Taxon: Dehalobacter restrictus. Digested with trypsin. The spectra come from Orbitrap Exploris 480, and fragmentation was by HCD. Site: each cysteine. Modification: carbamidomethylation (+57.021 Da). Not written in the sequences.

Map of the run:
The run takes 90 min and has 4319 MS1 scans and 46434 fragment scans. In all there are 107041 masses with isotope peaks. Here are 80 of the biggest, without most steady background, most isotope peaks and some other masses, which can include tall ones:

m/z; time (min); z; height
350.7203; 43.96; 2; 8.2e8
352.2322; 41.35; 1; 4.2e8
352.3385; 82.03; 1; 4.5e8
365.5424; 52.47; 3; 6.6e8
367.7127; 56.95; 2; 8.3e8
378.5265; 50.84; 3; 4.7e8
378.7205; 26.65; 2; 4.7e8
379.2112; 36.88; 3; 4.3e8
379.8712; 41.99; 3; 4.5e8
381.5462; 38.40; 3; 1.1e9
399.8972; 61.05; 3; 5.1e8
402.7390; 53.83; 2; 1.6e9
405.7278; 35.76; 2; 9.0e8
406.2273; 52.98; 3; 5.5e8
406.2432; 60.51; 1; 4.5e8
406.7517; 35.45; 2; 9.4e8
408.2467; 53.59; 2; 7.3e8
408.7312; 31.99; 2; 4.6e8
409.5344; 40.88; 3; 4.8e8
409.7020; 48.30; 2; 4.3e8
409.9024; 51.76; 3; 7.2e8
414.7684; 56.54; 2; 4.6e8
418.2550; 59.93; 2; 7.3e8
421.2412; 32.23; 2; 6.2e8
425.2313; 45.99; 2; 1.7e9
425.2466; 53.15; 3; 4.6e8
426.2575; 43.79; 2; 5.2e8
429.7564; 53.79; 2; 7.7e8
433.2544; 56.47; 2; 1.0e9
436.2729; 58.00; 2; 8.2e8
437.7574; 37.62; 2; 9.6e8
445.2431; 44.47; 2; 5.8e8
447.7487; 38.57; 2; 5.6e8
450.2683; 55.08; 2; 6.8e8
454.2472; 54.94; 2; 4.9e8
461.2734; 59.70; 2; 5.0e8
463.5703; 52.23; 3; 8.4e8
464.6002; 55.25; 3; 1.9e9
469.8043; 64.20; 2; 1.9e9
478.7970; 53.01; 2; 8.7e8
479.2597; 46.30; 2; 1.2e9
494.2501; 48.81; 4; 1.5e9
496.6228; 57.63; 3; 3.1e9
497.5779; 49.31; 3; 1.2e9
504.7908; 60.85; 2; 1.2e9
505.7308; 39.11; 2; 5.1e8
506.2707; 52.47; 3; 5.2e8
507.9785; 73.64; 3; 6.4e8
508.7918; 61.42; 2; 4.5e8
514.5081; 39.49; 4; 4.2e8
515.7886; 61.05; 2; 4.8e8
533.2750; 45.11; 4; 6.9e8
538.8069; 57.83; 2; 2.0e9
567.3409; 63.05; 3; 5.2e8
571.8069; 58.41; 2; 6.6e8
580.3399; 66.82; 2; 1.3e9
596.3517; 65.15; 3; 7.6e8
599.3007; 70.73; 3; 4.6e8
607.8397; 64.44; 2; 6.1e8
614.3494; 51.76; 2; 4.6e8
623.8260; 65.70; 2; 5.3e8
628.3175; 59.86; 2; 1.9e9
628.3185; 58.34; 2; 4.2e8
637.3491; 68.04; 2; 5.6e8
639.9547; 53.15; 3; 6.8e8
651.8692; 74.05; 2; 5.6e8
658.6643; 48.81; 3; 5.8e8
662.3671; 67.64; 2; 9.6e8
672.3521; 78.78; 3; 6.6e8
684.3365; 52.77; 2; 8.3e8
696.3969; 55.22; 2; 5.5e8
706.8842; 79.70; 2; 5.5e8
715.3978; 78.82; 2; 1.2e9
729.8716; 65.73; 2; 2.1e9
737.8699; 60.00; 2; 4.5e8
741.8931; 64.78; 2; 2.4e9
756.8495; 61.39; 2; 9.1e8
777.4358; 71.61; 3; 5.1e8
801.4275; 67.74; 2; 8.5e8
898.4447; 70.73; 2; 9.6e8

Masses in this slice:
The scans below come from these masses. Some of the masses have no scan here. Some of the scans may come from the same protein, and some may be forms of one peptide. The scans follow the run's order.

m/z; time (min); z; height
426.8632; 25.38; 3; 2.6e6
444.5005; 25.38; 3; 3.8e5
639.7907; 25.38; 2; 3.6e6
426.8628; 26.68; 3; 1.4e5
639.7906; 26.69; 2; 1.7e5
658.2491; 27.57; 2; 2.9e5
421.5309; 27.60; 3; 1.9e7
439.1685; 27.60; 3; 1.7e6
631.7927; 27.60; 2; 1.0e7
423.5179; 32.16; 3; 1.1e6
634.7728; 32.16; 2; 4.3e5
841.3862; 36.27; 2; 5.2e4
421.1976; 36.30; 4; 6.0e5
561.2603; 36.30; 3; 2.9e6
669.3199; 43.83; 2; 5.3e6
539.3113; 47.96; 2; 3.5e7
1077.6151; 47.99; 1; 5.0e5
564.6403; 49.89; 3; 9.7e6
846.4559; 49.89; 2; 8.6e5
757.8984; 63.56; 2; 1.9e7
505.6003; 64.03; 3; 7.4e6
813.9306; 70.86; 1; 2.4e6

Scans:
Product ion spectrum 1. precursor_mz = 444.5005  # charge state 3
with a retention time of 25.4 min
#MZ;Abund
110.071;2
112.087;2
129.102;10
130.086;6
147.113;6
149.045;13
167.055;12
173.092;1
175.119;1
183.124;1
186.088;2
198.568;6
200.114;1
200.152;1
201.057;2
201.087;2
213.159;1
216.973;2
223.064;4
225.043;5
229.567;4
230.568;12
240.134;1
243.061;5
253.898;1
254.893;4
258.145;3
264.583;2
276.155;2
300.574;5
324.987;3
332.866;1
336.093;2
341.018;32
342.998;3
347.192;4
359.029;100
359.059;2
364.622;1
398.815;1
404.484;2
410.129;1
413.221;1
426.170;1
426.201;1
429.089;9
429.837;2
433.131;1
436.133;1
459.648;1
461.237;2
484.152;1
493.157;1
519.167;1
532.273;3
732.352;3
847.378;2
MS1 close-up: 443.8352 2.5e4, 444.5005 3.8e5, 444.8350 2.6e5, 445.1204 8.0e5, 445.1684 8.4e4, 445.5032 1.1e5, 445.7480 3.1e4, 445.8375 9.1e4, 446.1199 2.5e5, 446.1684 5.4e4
Rank 1: unknown

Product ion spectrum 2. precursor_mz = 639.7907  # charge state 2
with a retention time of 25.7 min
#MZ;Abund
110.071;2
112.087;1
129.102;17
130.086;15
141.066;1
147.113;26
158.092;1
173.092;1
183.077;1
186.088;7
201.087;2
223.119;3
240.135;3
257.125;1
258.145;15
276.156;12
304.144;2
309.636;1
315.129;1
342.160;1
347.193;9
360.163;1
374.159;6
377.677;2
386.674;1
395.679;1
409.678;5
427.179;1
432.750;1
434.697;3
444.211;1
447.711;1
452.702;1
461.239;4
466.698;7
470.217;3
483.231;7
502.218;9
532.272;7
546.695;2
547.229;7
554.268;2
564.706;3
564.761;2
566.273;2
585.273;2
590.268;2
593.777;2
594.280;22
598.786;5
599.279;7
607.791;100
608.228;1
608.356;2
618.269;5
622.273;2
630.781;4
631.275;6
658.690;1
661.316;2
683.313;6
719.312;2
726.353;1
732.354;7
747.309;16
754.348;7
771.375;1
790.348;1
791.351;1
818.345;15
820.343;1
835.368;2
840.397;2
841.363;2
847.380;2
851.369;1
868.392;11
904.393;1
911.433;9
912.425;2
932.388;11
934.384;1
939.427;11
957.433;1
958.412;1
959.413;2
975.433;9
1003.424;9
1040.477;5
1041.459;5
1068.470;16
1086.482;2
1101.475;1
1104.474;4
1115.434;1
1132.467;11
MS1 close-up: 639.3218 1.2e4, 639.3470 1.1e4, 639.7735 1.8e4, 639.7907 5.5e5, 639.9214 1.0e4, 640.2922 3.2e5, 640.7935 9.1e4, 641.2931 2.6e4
Rank 1: M[+15.9949]RQDAEANAEK (99%)
Source protein: Chaperone protein DnaK (dnaK, A0A857DFR9)
Peak identities:
112.09 imm. R-NH3
129.10 y1-H2O
130.09 y1-NH3
147.11 y1
158.09 int. AN-CO
173.09 int. AE-CO
183.08 int. AE-H2O
186.09 int. AN
201.09 int. AE
257.13 int. ANA
258.15 y2-H2O
276.16 y2
304.14 b2
309.64 b5++
315.13 int. QDA
347.19 y3
374.16 b6++
409.68 b7++
444.21 y4-NH3
461.24 y4
466.70 b8++
483.23 b4-CH4SO
502.22 b9++
532.27 y5
547.23 b4
554.27 b5-CH4SO
566.27 y10++
590.27 a5
607.79 parent-CH4SO++
618.27 b5
630.78 parent-H2O++
631.28 parent-NH3++
661.32 y6
683.31 b6-CH4SO
719.31 a6
732.35 y7
747.31 b6
754.35 b7-CH4SO
790.35 a7
818.35 b7
847.38 y8
868.39 b8-CH4SO
904.39 a8
932.39 b8
939.43 b9-CH4SO
957.43 y9-H2O
958.41 y9-NH3
975.43 y9
1003.42 b9
1068.47 b10-CH4SO
1104.47 a10
1115.43 b10-NH3
1132.47 b10

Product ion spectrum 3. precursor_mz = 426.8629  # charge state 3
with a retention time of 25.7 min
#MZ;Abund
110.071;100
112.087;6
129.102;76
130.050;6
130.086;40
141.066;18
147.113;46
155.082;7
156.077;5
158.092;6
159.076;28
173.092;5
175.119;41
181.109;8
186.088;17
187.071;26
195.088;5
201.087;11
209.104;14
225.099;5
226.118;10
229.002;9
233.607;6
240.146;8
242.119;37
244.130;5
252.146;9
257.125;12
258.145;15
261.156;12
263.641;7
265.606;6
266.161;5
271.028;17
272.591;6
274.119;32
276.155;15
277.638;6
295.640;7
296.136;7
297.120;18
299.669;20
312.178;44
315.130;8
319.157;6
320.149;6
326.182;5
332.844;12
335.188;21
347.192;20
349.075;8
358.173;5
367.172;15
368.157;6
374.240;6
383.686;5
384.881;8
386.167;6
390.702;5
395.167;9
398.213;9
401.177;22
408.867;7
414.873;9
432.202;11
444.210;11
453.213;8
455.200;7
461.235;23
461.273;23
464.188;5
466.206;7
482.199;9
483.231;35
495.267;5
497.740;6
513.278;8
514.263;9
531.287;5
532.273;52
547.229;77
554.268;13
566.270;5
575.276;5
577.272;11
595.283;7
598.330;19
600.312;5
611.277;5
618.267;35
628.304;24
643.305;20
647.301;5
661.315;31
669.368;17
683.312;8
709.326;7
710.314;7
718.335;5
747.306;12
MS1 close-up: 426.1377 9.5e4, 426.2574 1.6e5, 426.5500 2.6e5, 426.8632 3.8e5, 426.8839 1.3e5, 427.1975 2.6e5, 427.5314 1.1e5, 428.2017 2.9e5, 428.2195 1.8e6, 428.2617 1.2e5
Same neutral mass as scan 2, in a different charge state and at about the same time. The peaks in common include that scan's b6, y1, y2, y3, y4, y5, y6 and y10++.
Rank 1: M[+15.9949]RQDAEANAEK (99%)
Source protein: Chaperone protein DnaK (dnaK, A0A857DFR9)
Peak identities:
112.09 imm. R-NH3
129.10 y1-H2O
130.09 y1-NH3
147.11 y1
240.15 b2-CH4SO
257.13 int. ANA
258.15 y2-H2O
265.61 b4-NH3++
274.12 b4++
276.16 y2
315.13 int. QDA
347.19 y3
386.17 int. AEAN
432.20 b3
444.21 y4-NH3
461.24 y4
483.23 b4-CH4SO
514.26 y5-H2O
532.27 y5
547.23 b4
554.27 b5-CH4SO
566.27 y10++
618.27 b5
643.31 y6-H2O
661.32 y6
683.31 b6-CH4SO
747.31 b6

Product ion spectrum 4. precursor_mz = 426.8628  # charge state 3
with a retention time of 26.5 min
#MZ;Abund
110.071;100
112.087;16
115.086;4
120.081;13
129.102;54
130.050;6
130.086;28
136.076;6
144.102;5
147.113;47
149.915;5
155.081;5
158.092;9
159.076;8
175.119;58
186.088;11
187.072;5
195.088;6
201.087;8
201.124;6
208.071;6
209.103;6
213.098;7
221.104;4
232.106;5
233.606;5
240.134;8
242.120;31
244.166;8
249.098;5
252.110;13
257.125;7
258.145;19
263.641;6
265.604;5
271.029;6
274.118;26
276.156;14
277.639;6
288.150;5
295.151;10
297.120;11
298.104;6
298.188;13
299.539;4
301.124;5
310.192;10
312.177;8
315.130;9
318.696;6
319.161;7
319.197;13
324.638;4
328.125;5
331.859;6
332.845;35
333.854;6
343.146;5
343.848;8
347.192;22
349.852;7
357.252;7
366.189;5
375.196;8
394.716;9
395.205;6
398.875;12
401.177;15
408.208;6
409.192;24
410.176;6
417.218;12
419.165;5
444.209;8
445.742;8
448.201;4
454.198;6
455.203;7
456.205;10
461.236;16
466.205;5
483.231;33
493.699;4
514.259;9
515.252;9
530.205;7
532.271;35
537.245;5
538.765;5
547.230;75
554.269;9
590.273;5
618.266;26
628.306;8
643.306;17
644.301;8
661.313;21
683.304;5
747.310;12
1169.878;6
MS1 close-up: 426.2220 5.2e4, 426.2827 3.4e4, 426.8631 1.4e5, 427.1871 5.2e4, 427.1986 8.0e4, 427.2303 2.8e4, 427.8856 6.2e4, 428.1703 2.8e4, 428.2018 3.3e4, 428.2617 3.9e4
The same neutral mass as scan 2, at another charge. Shared peaks include scan 2's b5, b6, y1, y2, y3, y4, y5 and y6.
Rank 1: M[+15.9949]RQDAEANAEK (99%)
Source protein: Chaperone protein DnaK (dnaK, A0A857DFR9)
Peak identities:
112.09 imm. R-NH3
129.10 y1-H2O
130.09 y1-NH3
147.11 y1
257.13 int. ANA
258.15 y2-H2O
265.60 b4-NH3++
274.12 b4++
276.16 y2
301.12 b5-NH3++
315.13 int. QDA
347.19 y3
444.21 y4-NH3
461.24 y4
483.23 b4-CH4SO
493.70 b9-NH3++
514.26 y5-H2O
530.21 b4-NH3
532.27 y5
547.23 b4
554.27 b5-CH4SO
590.27 a5
618.27 b5
643.31 y6-H2O
661.31 y6
747.31 b6

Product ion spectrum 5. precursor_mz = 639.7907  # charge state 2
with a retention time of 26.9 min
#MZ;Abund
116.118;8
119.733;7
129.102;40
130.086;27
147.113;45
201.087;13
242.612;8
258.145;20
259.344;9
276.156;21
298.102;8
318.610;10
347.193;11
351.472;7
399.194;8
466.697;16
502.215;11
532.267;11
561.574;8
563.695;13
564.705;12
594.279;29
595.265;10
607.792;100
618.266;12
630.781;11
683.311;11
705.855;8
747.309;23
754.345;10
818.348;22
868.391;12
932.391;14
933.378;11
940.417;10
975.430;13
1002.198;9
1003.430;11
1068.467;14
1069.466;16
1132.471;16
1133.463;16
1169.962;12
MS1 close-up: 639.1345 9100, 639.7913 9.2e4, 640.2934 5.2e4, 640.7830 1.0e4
The same precursor as scan 2. Recurring here: that scan's b9, b9++, b10, y1, y2, y3, y5 and y9.
Rank 1: M[+15.9949]RQDAEANAEK (99%)
Source protein: Chaperone protein DnaK (dnaK, A0A857DFR9)
Peak identities:
129.10 y1-H2O
130.09 y1-NH3
147.11 y1
201.09 int. AE
258.15 y2-H2O
276.16 y2
347.19 y3
466.70 b8++
502.22 b9++
532.27 y5
607.79 parent-CH4SO++
618.27 b5
630.78 parent-H2O++
683.31 b6-CH4SO
747.31 b6
754.35 b7-CH4SO
818.35 b7
868.39 b8-CH4SO
932.39 b8
975.43 y9
1003.43 b9
1068.47 b10-CH4SO
1069.47 b10-CH4SO isotope
1132.47 b10

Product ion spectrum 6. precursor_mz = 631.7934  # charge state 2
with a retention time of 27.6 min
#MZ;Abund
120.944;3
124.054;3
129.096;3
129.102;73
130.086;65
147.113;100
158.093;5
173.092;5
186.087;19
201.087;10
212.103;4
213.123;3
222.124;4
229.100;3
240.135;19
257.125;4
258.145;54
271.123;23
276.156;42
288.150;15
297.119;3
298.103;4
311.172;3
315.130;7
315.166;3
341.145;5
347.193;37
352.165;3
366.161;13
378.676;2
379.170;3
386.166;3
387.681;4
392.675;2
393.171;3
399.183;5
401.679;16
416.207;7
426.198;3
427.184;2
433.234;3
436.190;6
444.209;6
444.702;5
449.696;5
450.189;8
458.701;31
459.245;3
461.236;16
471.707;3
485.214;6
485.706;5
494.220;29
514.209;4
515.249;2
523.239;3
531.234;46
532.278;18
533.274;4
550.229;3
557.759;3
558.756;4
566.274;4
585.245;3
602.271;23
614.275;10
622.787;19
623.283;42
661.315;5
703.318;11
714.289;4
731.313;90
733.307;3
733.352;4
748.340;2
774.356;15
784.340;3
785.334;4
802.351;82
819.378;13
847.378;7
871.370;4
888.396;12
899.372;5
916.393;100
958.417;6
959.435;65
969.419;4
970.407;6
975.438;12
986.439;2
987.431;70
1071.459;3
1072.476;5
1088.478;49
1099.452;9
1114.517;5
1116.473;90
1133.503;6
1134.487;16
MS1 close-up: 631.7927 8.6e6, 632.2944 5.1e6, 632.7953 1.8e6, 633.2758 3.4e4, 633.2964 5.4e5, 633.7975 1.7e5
Relative to scan 4, this peptide measures about 15.99 Da lighter. Shared peaks include scan 4's y1, y2, y3, y4, y5 and y6. Shifted by that mass: scan 4's b4 to 531.23, b5 to 602.27, b6 to 731.31.
Rank 1: MRQDAEANAEK (99%)
Source protein: Chaperone protein DnaK (dnaK, A0A857DFR9)
Peak identities:
129.10 y1-H2O
130.09 y1-NH3
147.11 y1
158.09 int. AN-CO
173.09 int. AE-CO
186.09 int. AN
201.09 int. AE
257.13 int. ANA
258.15 y2-H2O
271.12 b2-NH3
276.16 y2
288.15 b2
315.13 int. QDA
347.19 y3
366.16 b6++
386.17 int. AEAN
392.68 b7-H2O++
399.18 b3-NH3
401.68 b7++
416.21 b3
444.21 y4-NH3
449.70 b8-H2O++
450.19 b8-NH3++
458.70 b8++
461.24 y4
485.21 b9-H2O++
485.71 b9-NH3++
494.22 b9++
514.21 b4-NH3
515.25 y5-NH3
531.23 b4
532.28 y5
550.23 b10-NH3++
557.76 y10-NH3++
566.27 y10++
585.25 b5-NH3
602.27 b5
622.79 parent-H2O++
623.28 parent-NH3++
661.32 y6
703.32 a6
714.29 b6-NH3
731.31 b6
774.36 a7
784.34 b7-H2O
802.35 b7
847.38 y8
888.40 a8
899.37 b8-NH3
916.39 b8
958.42 y9-NH3
959.44 a9
969.42 b9-H2O
970.41 b9-NH3
975.44 y9
987.43 b9
1088.48 a10
1099.45 b10-NH3
1114.52 y10-NH3
1116.47 b10

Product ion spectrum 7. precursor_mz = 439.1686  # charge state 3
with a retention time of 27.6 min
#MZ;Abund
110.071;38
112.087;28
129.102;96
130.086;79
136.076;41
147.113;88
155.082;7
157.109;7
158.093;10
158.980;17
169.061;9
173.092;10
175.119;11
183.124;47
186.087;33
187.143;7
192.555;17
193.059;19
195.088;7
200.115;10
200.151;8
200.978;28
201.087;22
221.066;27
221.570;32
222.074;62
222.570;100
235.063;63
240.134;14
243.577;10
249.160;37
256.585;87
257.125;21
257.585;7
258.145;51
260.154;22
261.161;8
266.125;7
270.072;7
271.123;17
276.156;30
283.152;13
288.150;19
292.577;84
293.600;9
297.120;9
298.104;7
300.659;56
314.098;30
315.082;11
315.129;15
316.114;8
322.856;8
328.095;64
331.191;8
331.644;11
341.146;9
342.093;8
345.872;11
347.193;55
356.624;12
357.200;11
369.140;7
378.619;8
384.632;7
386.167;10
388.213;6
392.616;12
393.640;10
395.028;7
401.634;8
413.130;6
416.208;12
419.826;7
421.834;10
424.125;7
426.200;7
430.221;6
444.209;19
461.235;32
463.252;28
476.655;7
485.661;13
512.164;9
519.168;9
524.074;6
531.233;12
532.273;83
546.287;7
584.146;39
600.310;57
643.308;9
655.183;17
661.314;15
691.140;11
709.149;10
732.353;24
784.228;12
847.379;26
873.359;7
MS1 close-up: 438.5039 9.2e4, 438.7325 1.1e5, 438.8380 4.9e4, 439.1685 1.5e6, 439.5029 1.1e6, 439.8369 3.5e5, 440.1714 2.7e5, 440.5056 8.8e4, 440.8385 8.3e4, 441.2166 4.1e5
Against scan 6, the neutral mass is about 52.91 Da heavier. Shared peaks include scan 6's b2, b3, y1, y2, y3, y4, y5 and y6. Shifted by that mass, divided by the ion's charge: that scan's b4 to 584.15, b5 to 655.18, b6 to 784.23, b6++ to 392.62.
Rank 1: MRQDAEANAEK and an iron(III) ion in place of three protons (+52.911 Da), position not fixed by the fragments (90%)
Source protein: Chaperone protein DnaK (dnaK, A0A857DFR9)
Peak identities:
112.09 imm. R-NH3
129.10 y1-H2O
130.09 y1-NH3
147.11 y1
257.13 int. ANA
258.15 y2-H2O
260.15 a2
271.12 b2-NH3
276.16 y2
288.15 b2
292.58 b4++
297.12 int. EAN-H2O
315.13 int. EAN
328.10 b5++
347.19 y3
386.17 int. AEAN
388.21 a3
392.62 b6++
416.21 b3
444.21 y4-NH3
461.24 y4
512.16 b9-NH3++
532.27 y5
584.15 b4
643.31 y6-H2O
655.18 b5
661.31 y6
732.35 y7
784.23 b6

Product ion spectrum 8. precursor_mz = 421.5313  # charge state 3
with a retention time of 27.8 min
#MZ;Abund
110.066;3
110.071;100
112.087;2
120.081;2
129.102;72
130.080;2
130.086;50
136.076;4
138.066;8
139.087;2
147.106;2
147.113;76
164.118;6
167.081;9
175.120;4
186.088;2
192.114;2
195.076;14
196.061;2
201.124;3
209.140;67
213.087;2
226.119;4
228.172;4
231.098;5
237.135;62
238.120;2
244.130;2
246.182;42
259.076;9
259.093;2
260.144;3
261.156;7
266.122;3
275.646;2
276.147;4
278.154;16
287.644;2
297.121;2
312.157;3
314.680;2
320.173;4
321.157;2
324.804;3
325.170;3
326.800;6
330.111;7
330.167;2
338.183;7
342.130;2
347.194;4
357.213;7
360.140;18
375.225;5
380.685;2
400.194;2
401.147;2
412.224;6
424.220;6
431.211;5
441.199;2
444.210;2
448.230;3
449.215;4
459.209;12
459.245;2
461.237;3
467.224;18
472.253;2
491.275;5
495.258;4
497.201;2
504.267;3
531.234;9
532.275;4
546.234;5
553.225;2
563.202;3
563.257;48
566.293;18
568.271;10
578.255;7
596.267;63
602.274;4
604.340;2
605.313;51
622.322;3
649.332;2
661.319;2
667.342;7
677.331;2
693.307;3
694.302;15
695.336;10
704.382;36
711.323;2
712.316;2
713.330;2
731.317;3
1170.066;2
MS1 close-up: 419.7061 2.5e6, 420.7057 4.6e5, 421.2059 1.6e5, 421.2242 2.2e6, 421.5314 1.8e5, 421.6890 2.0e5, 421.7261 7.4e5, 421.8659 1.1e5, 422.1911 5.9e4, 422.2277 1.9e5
The same neutral mass as scan 6, at another charge and at about the same time. The peaks in common include scan 6's b4, b5, b6, y1, y3, y4, y5 and y6.
Rank 1: MRQDAEANAEK (90%)
Source protein: Chaperone protein DnaK (dnaK, A0A857DFR9)
Peak identities:
112.09 imm. R-NH3
129.10 y1-H2O
130.09 y1-NH3
147.11 y1
266.12 b4++
330.17 y3-NH3
347.19 y3
444.21 y4-NH3
461.24 y4
531.23 b4
532.28 y5
602.27 b5
661.32 y6
731.32 b6
Probable co-eluting peptide: HVTEEVK (2+), giving b2 237.14, y2 246.18, b3 338.18, y3 375.23, b4 467.22, y4 504.27, b5 596.27, y5 605.31, b6 695.34, y6 704.38

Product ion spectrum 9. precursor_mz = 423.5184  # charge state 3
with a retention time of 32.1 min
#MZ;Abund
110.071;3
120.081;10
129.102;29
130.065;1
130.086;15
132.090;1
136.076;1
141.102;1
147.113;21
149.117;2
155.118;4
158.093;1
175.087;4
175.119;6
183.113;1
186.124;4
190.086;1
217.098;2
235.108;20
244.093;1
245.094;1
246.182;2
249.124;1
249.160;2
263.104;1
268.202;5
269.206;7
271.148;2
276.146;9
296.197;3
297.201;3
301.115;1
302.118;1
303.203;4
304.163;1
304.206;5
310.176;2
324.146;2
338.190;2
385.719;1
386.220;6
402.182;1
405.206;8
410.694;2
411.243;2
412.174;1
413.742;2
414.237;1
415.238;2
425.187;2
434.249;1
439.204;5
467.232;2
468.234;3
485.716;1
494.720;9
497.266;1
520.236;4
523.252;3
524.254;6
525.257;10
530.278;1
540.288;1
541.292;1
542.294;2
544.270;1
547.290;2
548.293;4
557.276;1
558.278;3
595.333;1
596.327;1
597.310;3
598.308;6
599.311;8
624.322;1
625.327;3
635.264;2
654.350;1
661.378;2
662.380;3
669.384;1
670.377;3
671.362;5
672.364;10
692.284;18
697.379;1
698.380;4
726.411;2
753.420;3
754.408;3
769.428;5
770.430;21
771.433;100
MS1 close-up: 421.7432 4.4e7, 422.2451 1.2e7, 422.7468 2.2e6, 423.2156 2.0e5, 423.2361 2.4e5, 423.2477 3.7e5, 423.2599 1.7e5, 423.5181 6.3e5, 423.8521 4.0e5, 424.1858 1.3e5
Rank 1: DFEGKGDDTER (99%)
Source protein: Chaperone protein DnaK (dnaK, A0A857DFR9)
Peak identities:
120.08 imm. F
158.09 y1-NH3
175.12 y1
235.11 a2
245.09 b2-H2O
263.10 b2
304.16 y2
402.18 y7-NH3++
405.21 y3
410.69 y7++
439.20 y8++
494.72 y9-H2O++
520.24 y4
635.26 y5
692.28 y6

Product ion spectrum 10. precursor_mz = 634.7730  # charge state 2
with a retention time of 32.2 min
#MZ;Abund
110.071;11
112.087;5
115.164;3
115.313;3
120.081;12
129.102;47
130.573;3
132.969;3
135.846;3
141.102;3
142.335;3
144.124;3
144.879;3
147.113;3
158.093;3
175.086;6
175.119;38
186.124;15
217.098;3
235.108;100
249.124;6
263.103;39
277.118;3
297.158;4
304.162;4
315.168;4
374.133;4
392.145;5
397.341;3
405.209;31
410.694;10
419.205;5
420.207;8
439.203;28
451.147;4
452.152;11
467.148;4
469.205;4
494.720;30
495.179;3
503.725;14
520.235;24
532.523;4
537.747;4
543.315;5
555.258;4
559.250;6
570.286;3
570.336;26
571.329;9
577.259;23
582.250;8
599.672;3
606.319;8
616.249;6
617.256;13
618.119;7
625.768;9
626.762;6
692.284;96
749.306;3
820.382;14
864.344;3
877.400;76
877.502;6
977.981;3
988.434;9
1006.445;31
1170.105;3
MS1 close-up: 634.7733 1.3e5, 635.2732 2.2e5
The same neutral mass as scan 9, at another charge and at about the same time. Recurring here: that scan's b2, y1, y2, y3, y4, y6, y7++ and y8++.
Rank 1: DFEGKGDDTER (99%)
Source protein: Chaperone protein DnaK (dnaK, A0A857DFR9)
Peak identities:
112.09 imm. R-NH3
120.08 imm. F
158.09 y1-NH3
175.12 y1
186.12 int. GK
235.11 a2
249.12 int. FE-CO
263.10 b2
277.12 int. FE
297.16 int. EGK-H2O
304.16 y2
315.17 int. EGK
374.13 b3-H2O
392.15 b3
405.21 y3
410.69 y7++
439.20 y8++
494.72 y9-H2O++
503.73 y9++
520.24 y4
559.25 b5-H2O
577.26 b5
617.26 b6-NH3
625.77 parent-H2O++
692.28 y6
749.31 b7
820.38 y7
864.34 b8
877.40 y8
988.43 y9-H2O
1006.45 y9

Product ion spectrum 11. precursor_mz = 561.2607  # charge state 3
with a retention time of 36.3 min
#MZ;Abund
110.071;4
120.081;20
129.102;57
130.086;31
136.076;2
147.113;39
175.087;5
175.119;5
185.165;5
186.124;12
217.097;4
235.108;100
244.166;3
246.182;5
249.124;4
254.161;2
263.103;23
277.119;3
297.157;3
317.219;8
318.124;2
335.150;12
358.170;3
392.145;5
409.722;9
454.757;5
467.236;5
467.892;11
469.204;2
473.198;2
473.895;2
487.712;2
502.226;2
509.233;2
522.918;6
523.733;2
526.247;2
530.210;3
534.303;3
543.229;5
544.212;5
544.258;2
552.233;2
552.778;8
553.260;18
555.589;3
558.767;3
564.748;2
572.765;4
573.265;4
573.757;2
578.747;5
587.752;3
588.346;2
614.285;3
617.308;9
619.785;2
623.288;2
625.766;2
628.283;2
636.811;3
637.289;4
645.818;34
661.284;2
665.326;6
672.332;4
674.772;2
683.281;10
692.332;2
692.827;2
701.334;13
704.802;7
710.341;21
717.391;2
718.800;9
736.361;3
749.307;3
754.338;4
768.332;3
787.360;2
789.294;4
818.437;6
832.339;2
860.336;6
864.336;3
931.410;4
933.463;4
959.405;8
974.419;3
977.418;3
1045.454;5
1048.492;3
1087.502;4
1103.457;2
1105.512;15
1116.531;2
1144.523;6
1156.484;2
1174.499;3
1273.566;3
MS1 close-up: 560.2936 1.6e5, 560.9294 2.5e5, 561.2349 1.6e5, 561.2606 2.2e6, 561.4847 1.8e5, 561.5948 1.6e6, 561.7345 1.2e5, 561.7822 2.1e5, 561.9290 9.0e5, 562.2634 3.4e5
Relative to scan 9, this peptide measures about 413.23 Da heavier. Shared peaks include that scan's b2. Shifted by that mass: scan 9's y1 to 588.35 (y5 here), y2 to 717.39 (y6 here), y3 to 818.44 (y7 here), y4 to 933.46 (y8 here), y5 to 1048.49 (y9 here).
Rank 1: DFEGKGDDTERDAVK (99%)
Source protein: Chaperone protein DnaK (dnaK, A0A857DFR9)
Peak identities:
120.08 imm. F
129.10 y1-H2O
130.09 y1-NH3
147.11 y1
186.12 int. GK
235.11 a2
246.18 y2
249.12 int. FE-CO
263.10 b2
277.12 int. FE
317.22 y3
358.17 int. GKGD
392.15 b3
409.72 y7++
467.24 y8++
473.90 y13+++
502.23 int. DTER
522.92 y14+++
544.26 y10-H2O++
553.26 y10++
555.59 parent-NH3+++
588.35 y5
617.31 y11++
625.77 b11++
636.81 y12-H2O++
645.82 y12++
674.77 b12-NH3++
683.28 b12++
701.33 y13-H2O++
710.34 y13++
717.39 y6
718.80 b13++
749.31 b7
768.33 b14++
818.44 y7
864.34 b8
933.46 y8
1048.49 y9
1087.50 y10-H2O
1105.51 y10

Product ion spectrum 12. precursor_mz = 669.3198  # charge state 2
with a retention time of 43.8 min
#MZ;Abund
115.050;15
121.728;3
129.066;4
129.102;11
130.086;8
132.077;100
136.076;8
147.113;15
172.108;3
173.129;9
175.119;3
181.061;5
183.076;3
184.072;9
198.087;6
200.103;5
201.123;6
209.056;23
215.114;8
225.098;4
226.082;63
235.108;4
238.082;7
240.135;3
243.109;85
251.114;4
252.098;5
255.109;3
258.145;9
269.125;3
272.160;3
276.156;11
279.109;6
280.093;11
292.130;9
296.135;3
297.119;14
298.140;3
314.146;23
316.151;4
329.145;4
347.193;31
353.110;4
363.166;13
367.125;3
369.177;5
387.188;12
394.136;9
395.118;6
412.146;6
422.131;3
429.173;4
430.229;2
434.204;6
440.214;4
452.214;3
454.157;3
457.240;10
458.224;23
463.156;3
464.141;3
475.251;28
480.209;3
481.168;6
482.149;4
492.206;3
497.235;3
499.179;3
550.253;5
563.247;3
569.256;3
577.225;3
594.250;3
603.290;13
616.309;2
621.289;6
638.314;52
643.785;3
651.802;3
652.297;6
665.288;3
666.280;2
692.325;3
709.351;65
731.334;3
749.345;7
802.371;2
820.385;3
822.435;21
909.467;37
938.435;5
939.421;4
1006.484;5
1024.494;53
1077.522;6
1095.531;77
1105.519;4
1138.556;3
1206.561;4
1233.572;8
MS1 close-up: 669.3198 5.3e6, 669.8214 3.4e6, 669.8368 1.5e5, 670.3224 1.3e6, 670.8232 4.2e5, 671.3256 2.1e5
Rank 1: NQADSLAYQAEK (99%)
Source protein: Chaperone protein DnaK (dnaK, A0A857DFR9)
Peak identities:
129.10 y1-H2O
130.09 y1-NH3
136.08 imm. Y
147.11 y1
172.11 int. QA-CO
173.13 int. SL-CO
200.10 int. QA
201.12 int. SL
215.11 a2
225.10 b2-H2O
226.08 b2-NH3
235.11 int. AY
243.11 b2
258.15 y2-H2O
272.16 int. SLA
276.16 y2
292.13 int. YQ
296.14 b3-H2O
297.12 b3-NH3
298.14 int. DSL-H2O
314.15 b3
316.15 int. DSL
329.15 int. QAE
347.19 y3
363.17 int. AYQ
387.19 int. ADSL
412.15 b4-NH3
429.17 b4
434.20 int. AYQA
457.24 y4-H2O
458.22 y4-NH3
475.25 y4
492.21 int. YQAE
499.18 b5-NH3
603.29 y11-H2O++
621.29 y5-NH3
638.31 y5
692.33 y6-NH3
709.35 y6
822.44 y7
909.47 y8
1006.48 y9-H2O
1024.49 y9
1077.52 y10-H2O
1095.53 y10
1206.56 y11-NH3

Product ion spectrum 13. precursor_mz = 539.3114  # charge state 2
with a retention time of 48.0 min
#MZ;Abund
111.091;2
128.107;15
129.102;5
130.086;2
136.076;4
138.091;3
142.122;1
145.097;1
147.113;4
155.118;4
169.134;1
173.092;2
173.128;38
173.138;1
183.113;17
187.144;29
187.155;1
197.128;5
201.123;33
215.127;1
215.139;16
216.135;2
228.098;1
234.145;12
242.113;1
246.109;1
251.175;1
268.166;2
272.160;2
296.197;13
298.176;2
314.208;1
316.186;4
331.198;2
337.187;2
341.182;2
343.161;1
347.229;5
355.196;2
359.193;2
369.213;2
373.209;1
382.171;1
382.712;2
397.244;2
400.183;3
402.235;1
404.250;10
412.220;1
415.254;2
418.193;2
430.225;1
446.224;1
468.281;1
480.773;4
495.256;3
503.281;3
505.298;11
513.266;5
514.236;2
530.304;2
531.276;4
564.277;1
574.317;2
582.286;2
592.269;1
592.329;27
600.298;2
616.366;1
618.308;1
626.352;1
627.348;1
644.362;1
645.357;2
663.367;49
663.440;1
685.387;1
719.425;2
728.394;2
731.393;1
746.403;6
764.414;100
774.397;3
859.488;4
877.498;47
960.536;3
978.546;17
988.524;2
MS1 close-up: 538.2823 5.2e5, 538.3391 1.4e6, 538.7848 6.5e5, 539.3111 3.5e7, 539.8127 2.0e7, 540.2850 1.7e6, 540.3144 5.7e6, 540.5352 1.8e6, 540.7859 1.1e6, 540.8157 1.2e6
Rank 1: VTITASTGLSK (99%)
Source protein: Chaperone protein DnaK (dnaK, A0A857DFR9)
Peak identities:
129.10 y1-H2O
130.09 y1-NH3
145.10 int. TA-CO
147.11 y1
173.09 int. TA
173.13 a2
183.11 b2-H2O
187.14 int. TI-CO
197.13 int. TI-H2O
201.12 b2
215.14 int. TI
216.14 y2-H2O
228.10 int. STG-H2O
234.15 y2
246.11 int. STG
272.16 int. TGL
296.20 b3-H2O
298.18 int. TIT-H2O
314.21 b3
316.19 int. TIT
347.23 y3
359.19 int. STGL
373.21 int. ITAS
382.71 y8++
397.24 b4-H2O
404.25 y4
415.25 b4
468.28 b5-H2O
480.77 y10-H2O++
505.30 y5
530.30 parent-H2O++
574.32 y6-H2O
592.33 y6
645.36 y7-H2O
663.37 y7
731.39 b8
746.40 y8-H2O
764.41 y8
859.49 y9-H2O
877.50 y9
960.54 y10-H2O
978.55 y10

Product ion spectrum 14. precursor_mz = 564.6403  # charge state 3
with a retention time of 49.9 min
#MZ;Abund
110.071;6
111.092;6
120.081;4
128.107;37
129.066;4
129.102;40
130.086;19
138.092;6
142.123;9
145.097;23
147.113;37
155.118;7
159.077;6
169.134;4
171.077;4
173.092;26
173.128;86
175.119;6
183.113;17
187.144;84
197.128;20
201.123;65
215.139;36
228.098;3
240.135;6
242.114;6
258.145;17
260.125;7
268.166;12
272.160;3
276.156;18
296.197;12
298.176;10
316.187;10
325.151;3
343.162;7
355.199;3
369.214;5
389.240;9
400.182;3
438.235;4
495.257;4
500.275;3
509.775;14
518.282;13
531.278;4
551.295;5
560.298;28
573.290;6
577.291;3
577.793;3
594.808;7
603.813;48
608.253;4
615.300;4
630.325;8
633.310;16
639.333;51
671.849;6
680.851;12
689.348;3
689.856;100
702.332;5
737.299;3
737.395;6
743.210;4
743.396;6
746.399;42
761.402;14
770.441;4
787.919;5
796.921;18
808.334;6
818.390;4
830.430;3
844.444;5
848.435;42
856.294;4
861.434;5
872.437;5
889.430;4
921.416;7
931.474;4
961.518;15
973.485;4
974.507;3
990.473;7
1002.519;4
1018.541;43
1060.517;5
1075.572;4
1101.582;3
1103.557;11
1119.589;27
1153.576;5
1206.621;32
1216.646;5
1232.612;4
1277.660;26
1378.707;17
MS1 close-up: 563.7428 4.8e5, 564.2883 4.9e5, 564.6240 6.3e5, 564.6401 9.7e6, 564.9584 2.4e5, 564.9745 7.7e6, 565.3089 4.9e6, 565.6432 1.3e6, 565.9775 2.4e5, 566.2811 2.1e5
Compared with scan 13, the neutral mass is about 614.29 Da heavier. The peaks in common include scan 13's b2 and y1. Moved by the same mass: that scan's y2 to 848.44 (y7 here), y3 to 961.52 (y8 here), y4 to 1018.54 (y9 here), y5 to 1119.59 (y10 here), y6 to 1206.62 (y11 here).
Rank 1: VTITASTGLSKDEIEK (99%)
Source protein: Chaperone protein DnaK (dnaK, A0A857DFR9)
Peak identities:
129.10 y1-H2O
130.09 y1-NH3
145.10 int. TA-CO
147.11 y1
159.08 int. AS
173.09 int. TA
173.13 a2
183.11 b2-H2O
187.14 int. TI-CO
197.13 int. TI-H2O
201.12 b2
215.14 int. TI
242.11 int. TAS-H2O
258.15 y2-H2O
260.13 int. TAS
272.16 int. TGL
276.16 y2
296.20 b3-H2O
298.18 int. TIT-H2O
316.19 int. TIT
389.24 y3
500.28 y4-H2O
509.78 y9++
518.28 y4
551.30 y10-H2O++
560.30 y10++
594.81 y11-H2O++
603.81 y11++
615.30 y5-H2O
630.33 y12-H2O++
633.31 y5
639.33 y12++
680.85 y13-H2O++
689.86 y13++
737.40 y14-H2O++
743.40 y6-H2O
746.40 y14++
761.40 y6
787.92 y15-H2O++
796.92 y15++
830.43 y7-H2O
848.44 y7
961.52 y8
1018.54 y9
1101.58 y10-H2O
1119.59 y10
1206.62 y11
1277.66 y12
1378.71 y13

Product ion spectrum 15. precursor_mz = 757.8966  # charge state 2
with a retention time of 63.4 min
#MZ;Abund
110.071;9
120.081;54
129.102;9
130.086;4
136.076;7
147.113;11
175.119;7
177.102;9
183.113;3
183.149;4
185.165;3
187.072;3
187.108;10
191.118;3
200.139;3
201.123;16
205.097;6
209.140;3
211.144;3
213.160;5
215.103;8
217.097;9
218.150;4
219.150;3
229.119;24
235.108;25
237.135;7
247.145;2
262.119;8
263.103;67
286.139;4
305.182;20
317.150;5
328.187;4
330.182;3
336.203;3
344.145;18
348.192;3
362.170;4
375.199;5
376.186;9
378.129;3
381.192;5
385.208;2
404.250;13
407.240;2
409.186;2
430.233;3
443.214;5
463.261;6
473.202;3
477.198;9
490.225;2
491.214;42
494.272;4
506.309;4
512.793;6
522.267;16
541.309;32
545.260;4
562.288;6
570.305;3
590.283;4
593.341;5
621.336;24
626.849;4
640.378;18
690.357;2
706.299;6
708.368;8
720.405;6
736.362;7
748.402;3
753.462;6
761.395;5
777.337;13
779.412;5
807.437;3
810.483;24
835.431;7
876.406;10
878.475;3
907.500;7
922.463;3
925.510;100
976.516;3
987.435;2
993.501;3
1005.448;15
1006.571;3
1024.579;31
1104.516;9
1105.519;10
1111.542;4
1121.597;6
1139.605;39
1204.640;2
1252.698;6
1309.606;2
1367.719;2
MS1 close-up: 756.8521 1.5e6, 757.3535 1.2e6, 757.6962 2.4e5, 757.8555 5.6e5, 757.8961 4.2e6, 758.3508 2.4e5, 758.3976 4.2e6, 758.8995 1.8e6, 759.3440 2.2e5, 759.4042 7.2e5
Rank 1: FDIDVN[+0.9840]GIVHVSAK (99%)
Source protein: Chaperone protein DnaK (dnaK, A0A857DFR9)
Peak identities:
110.07 imm. H
120.08 imm. F
129.10 y1-H2O
130.09 y1-NH3
147.11 y1
185.17 int. IV-CO
187.11 int. VS
200.14 y2-H2O
201.12 y2-NH3
209.14 int. VH-CO
213.16 int. IV
215.10 int. DV
218.15 y2
229.12 int. DI
235.11 a2
237.14 int. VH
263.10 b2
286.14 int. N[+0.9840]GI
305.18 y3
328.19 int. IDV
336.20 int. VHV
344.15 int. DID
348.19 a3
376.19 b3
385.21 int. VN[+0.9840]GI
404.25 y4
407.24 int. GIVH
443.21 int. DIDV
463.26 y9++
473.20 b4-H2O
491.21 b4
512.79 y10++
541.31 y5
562.29 a5
570.31 y11++
590.28 b5
626.85 y12++
640.38 y6
753.46 y7
810.48 y8
907.50 y9-H2O
925.51 y9
1006.57 y10-H2O
1024.58 y10
1111.54 b10
1121.60 y11-H2O
1139.61 y11
1252.70 y12
1367.72 y13

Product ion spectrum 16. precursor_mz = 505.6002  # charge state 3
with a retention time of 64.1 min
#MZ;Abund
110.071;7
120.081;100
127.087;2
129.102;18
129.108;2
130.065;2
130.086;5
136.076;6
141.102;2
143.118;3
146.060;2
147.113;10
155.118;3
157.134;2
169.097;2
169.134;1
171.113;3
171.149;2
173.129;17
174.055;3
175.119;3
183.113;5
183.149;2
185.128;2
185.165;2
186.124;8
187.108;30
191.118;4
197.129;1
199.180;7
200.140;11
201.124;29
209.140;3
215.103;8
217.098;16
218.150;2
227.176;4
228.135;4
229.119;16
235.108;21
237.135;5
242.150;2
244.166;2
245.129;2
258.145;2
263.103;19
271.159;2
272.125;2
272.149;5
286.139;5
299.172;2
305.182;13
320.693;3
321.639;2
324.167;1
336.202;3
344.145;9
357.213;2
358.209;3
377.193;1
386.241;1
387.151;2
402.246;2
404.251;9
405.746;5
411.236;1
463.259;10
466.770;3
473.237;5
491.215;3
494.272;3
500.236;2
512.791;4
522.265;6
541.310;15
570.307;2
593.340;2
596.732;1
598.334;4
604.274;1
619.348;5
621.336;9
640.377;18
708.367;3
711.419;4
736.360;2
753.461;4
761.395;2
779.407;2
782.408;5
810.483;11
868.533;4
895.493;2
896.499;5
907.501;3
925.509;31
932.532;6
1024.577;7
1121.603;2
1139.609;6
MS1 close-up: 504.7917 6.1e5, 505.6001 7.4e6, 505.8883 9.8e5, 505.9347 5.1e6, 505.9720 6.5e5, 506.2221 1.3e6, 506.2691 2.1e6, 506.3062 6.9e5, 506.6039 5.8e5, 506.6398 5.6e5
The same neutral mass as scan 15, at another charge. Shared peaks include that scan's y7, y8, y9, y9++, y10, y10++, y11 and y11++.
Rank 1: FDIDVN[+0.9840]GIVHVSAK (99%)
Source protein: Chaperone protein DnaK (dnaK, A0A857DFR9)
Peak identities:
110.07 imm. H
120.08 imm. F
129.10 y1-H2O
130.09 y1-NH3
143.12 int. GI-CO
147.11 y1
169.10 int. VS-H2O
171.11 int. GI
187.11 int. VS
200.14 y2-H2O
201.12 y2-NH3
209.14 int. VH-CO
215.10 int. DV
218.15 y2
229.12 int. DI
235.11 a2
237.14 int. VH
258.15 int. VSA
263.10 b2
271.16 y5++
272.13 int. VN[+0.9840]G
286.14 int. N[+0.9840]GI
305.18 y3
320.69 y6++
324.17 int. HVS
336.20 int. VHV
344.15 int. DID
386.24 y4-H2O
387.15 int. DVN[+0.9840]G
404.25 y4
405.75 y8++
463.26 y9++
491.22 b4
512.79 y10++
541.31 y5
570.31 y11++
640.38 y6
753.46 y7
810.48 y8
907.50 y9-H2O
925.51 y9
1024.58 y10
1121.60 y11-H2O
1139.61 y11

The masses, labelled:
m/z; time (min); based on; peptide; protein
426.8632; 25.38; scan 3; M[+15.9949]RQDAEANAEK; dnaK
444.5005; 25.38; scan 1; unknown; -
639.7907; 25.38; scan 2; M[+15.9949]RQDAEANAEK; dnaK
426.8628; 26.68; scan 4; M[+15.9949]RQDAEANAEK; dnaK
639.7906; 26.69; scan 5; M[+15.9949]RQDAEANAEK; dnaK
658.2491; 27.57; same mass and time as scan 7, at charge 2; MRQDAEANAEK, carrying an iron(III) ion in place of three protons (+52.911 Da) at an undetermined site; dnaK
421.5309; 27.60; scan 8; MRQDAEANAEK; dnaK
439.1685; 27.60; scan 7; MRQDAEANAEK + an iron(III) ion in place of three protons (+52.911 Da) (site open); dnaK
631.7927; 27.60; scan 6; MRQDAEANAEK; dnaK
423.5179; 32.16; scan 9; DFEGKGDDTER; dnaK
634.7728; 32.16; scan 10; DFEGKGDDTER; dnaK
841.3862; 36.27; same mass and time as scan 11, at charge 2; DFEGKGDDTERDAVK; dnaK
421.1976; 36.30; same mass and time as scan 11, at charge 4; DFEGKGDDTERDAVK; dnaK
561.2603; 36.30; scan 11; DFEGKGDDTERDAVK; dnaK
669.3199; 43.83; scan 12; NQADSLAYQAEK; dnaK
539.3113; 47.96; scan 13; VTITASTGLSK; dnaK
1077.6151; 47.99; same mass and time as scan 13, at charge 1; VTITASTGLSK; dnaK
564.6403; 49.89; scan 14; VTITASTGLSKDEIEK; dnaK
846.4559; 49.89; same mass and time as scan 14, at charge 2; VTITASTGLSKDEIEK; dnaK
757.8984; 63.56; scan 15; FDIDVN[+0.9840]GIVHVSAK; dnaK
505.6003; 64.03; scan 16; FDIDVN[+0.9840]GIVHVSAK; dnaK
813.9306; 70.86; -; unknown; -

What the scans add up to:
- Scans 2, 3, 4, 5, 6, 7, 8, 9, 10, 11, 12, 13, 14, 15 and 16: 7 peptides of Chaperone protein DnaK (dnaK, A0A857DFR9). These scans cover residues 447-460, 470-496, 508-519 and 523-537 of its 619 residues.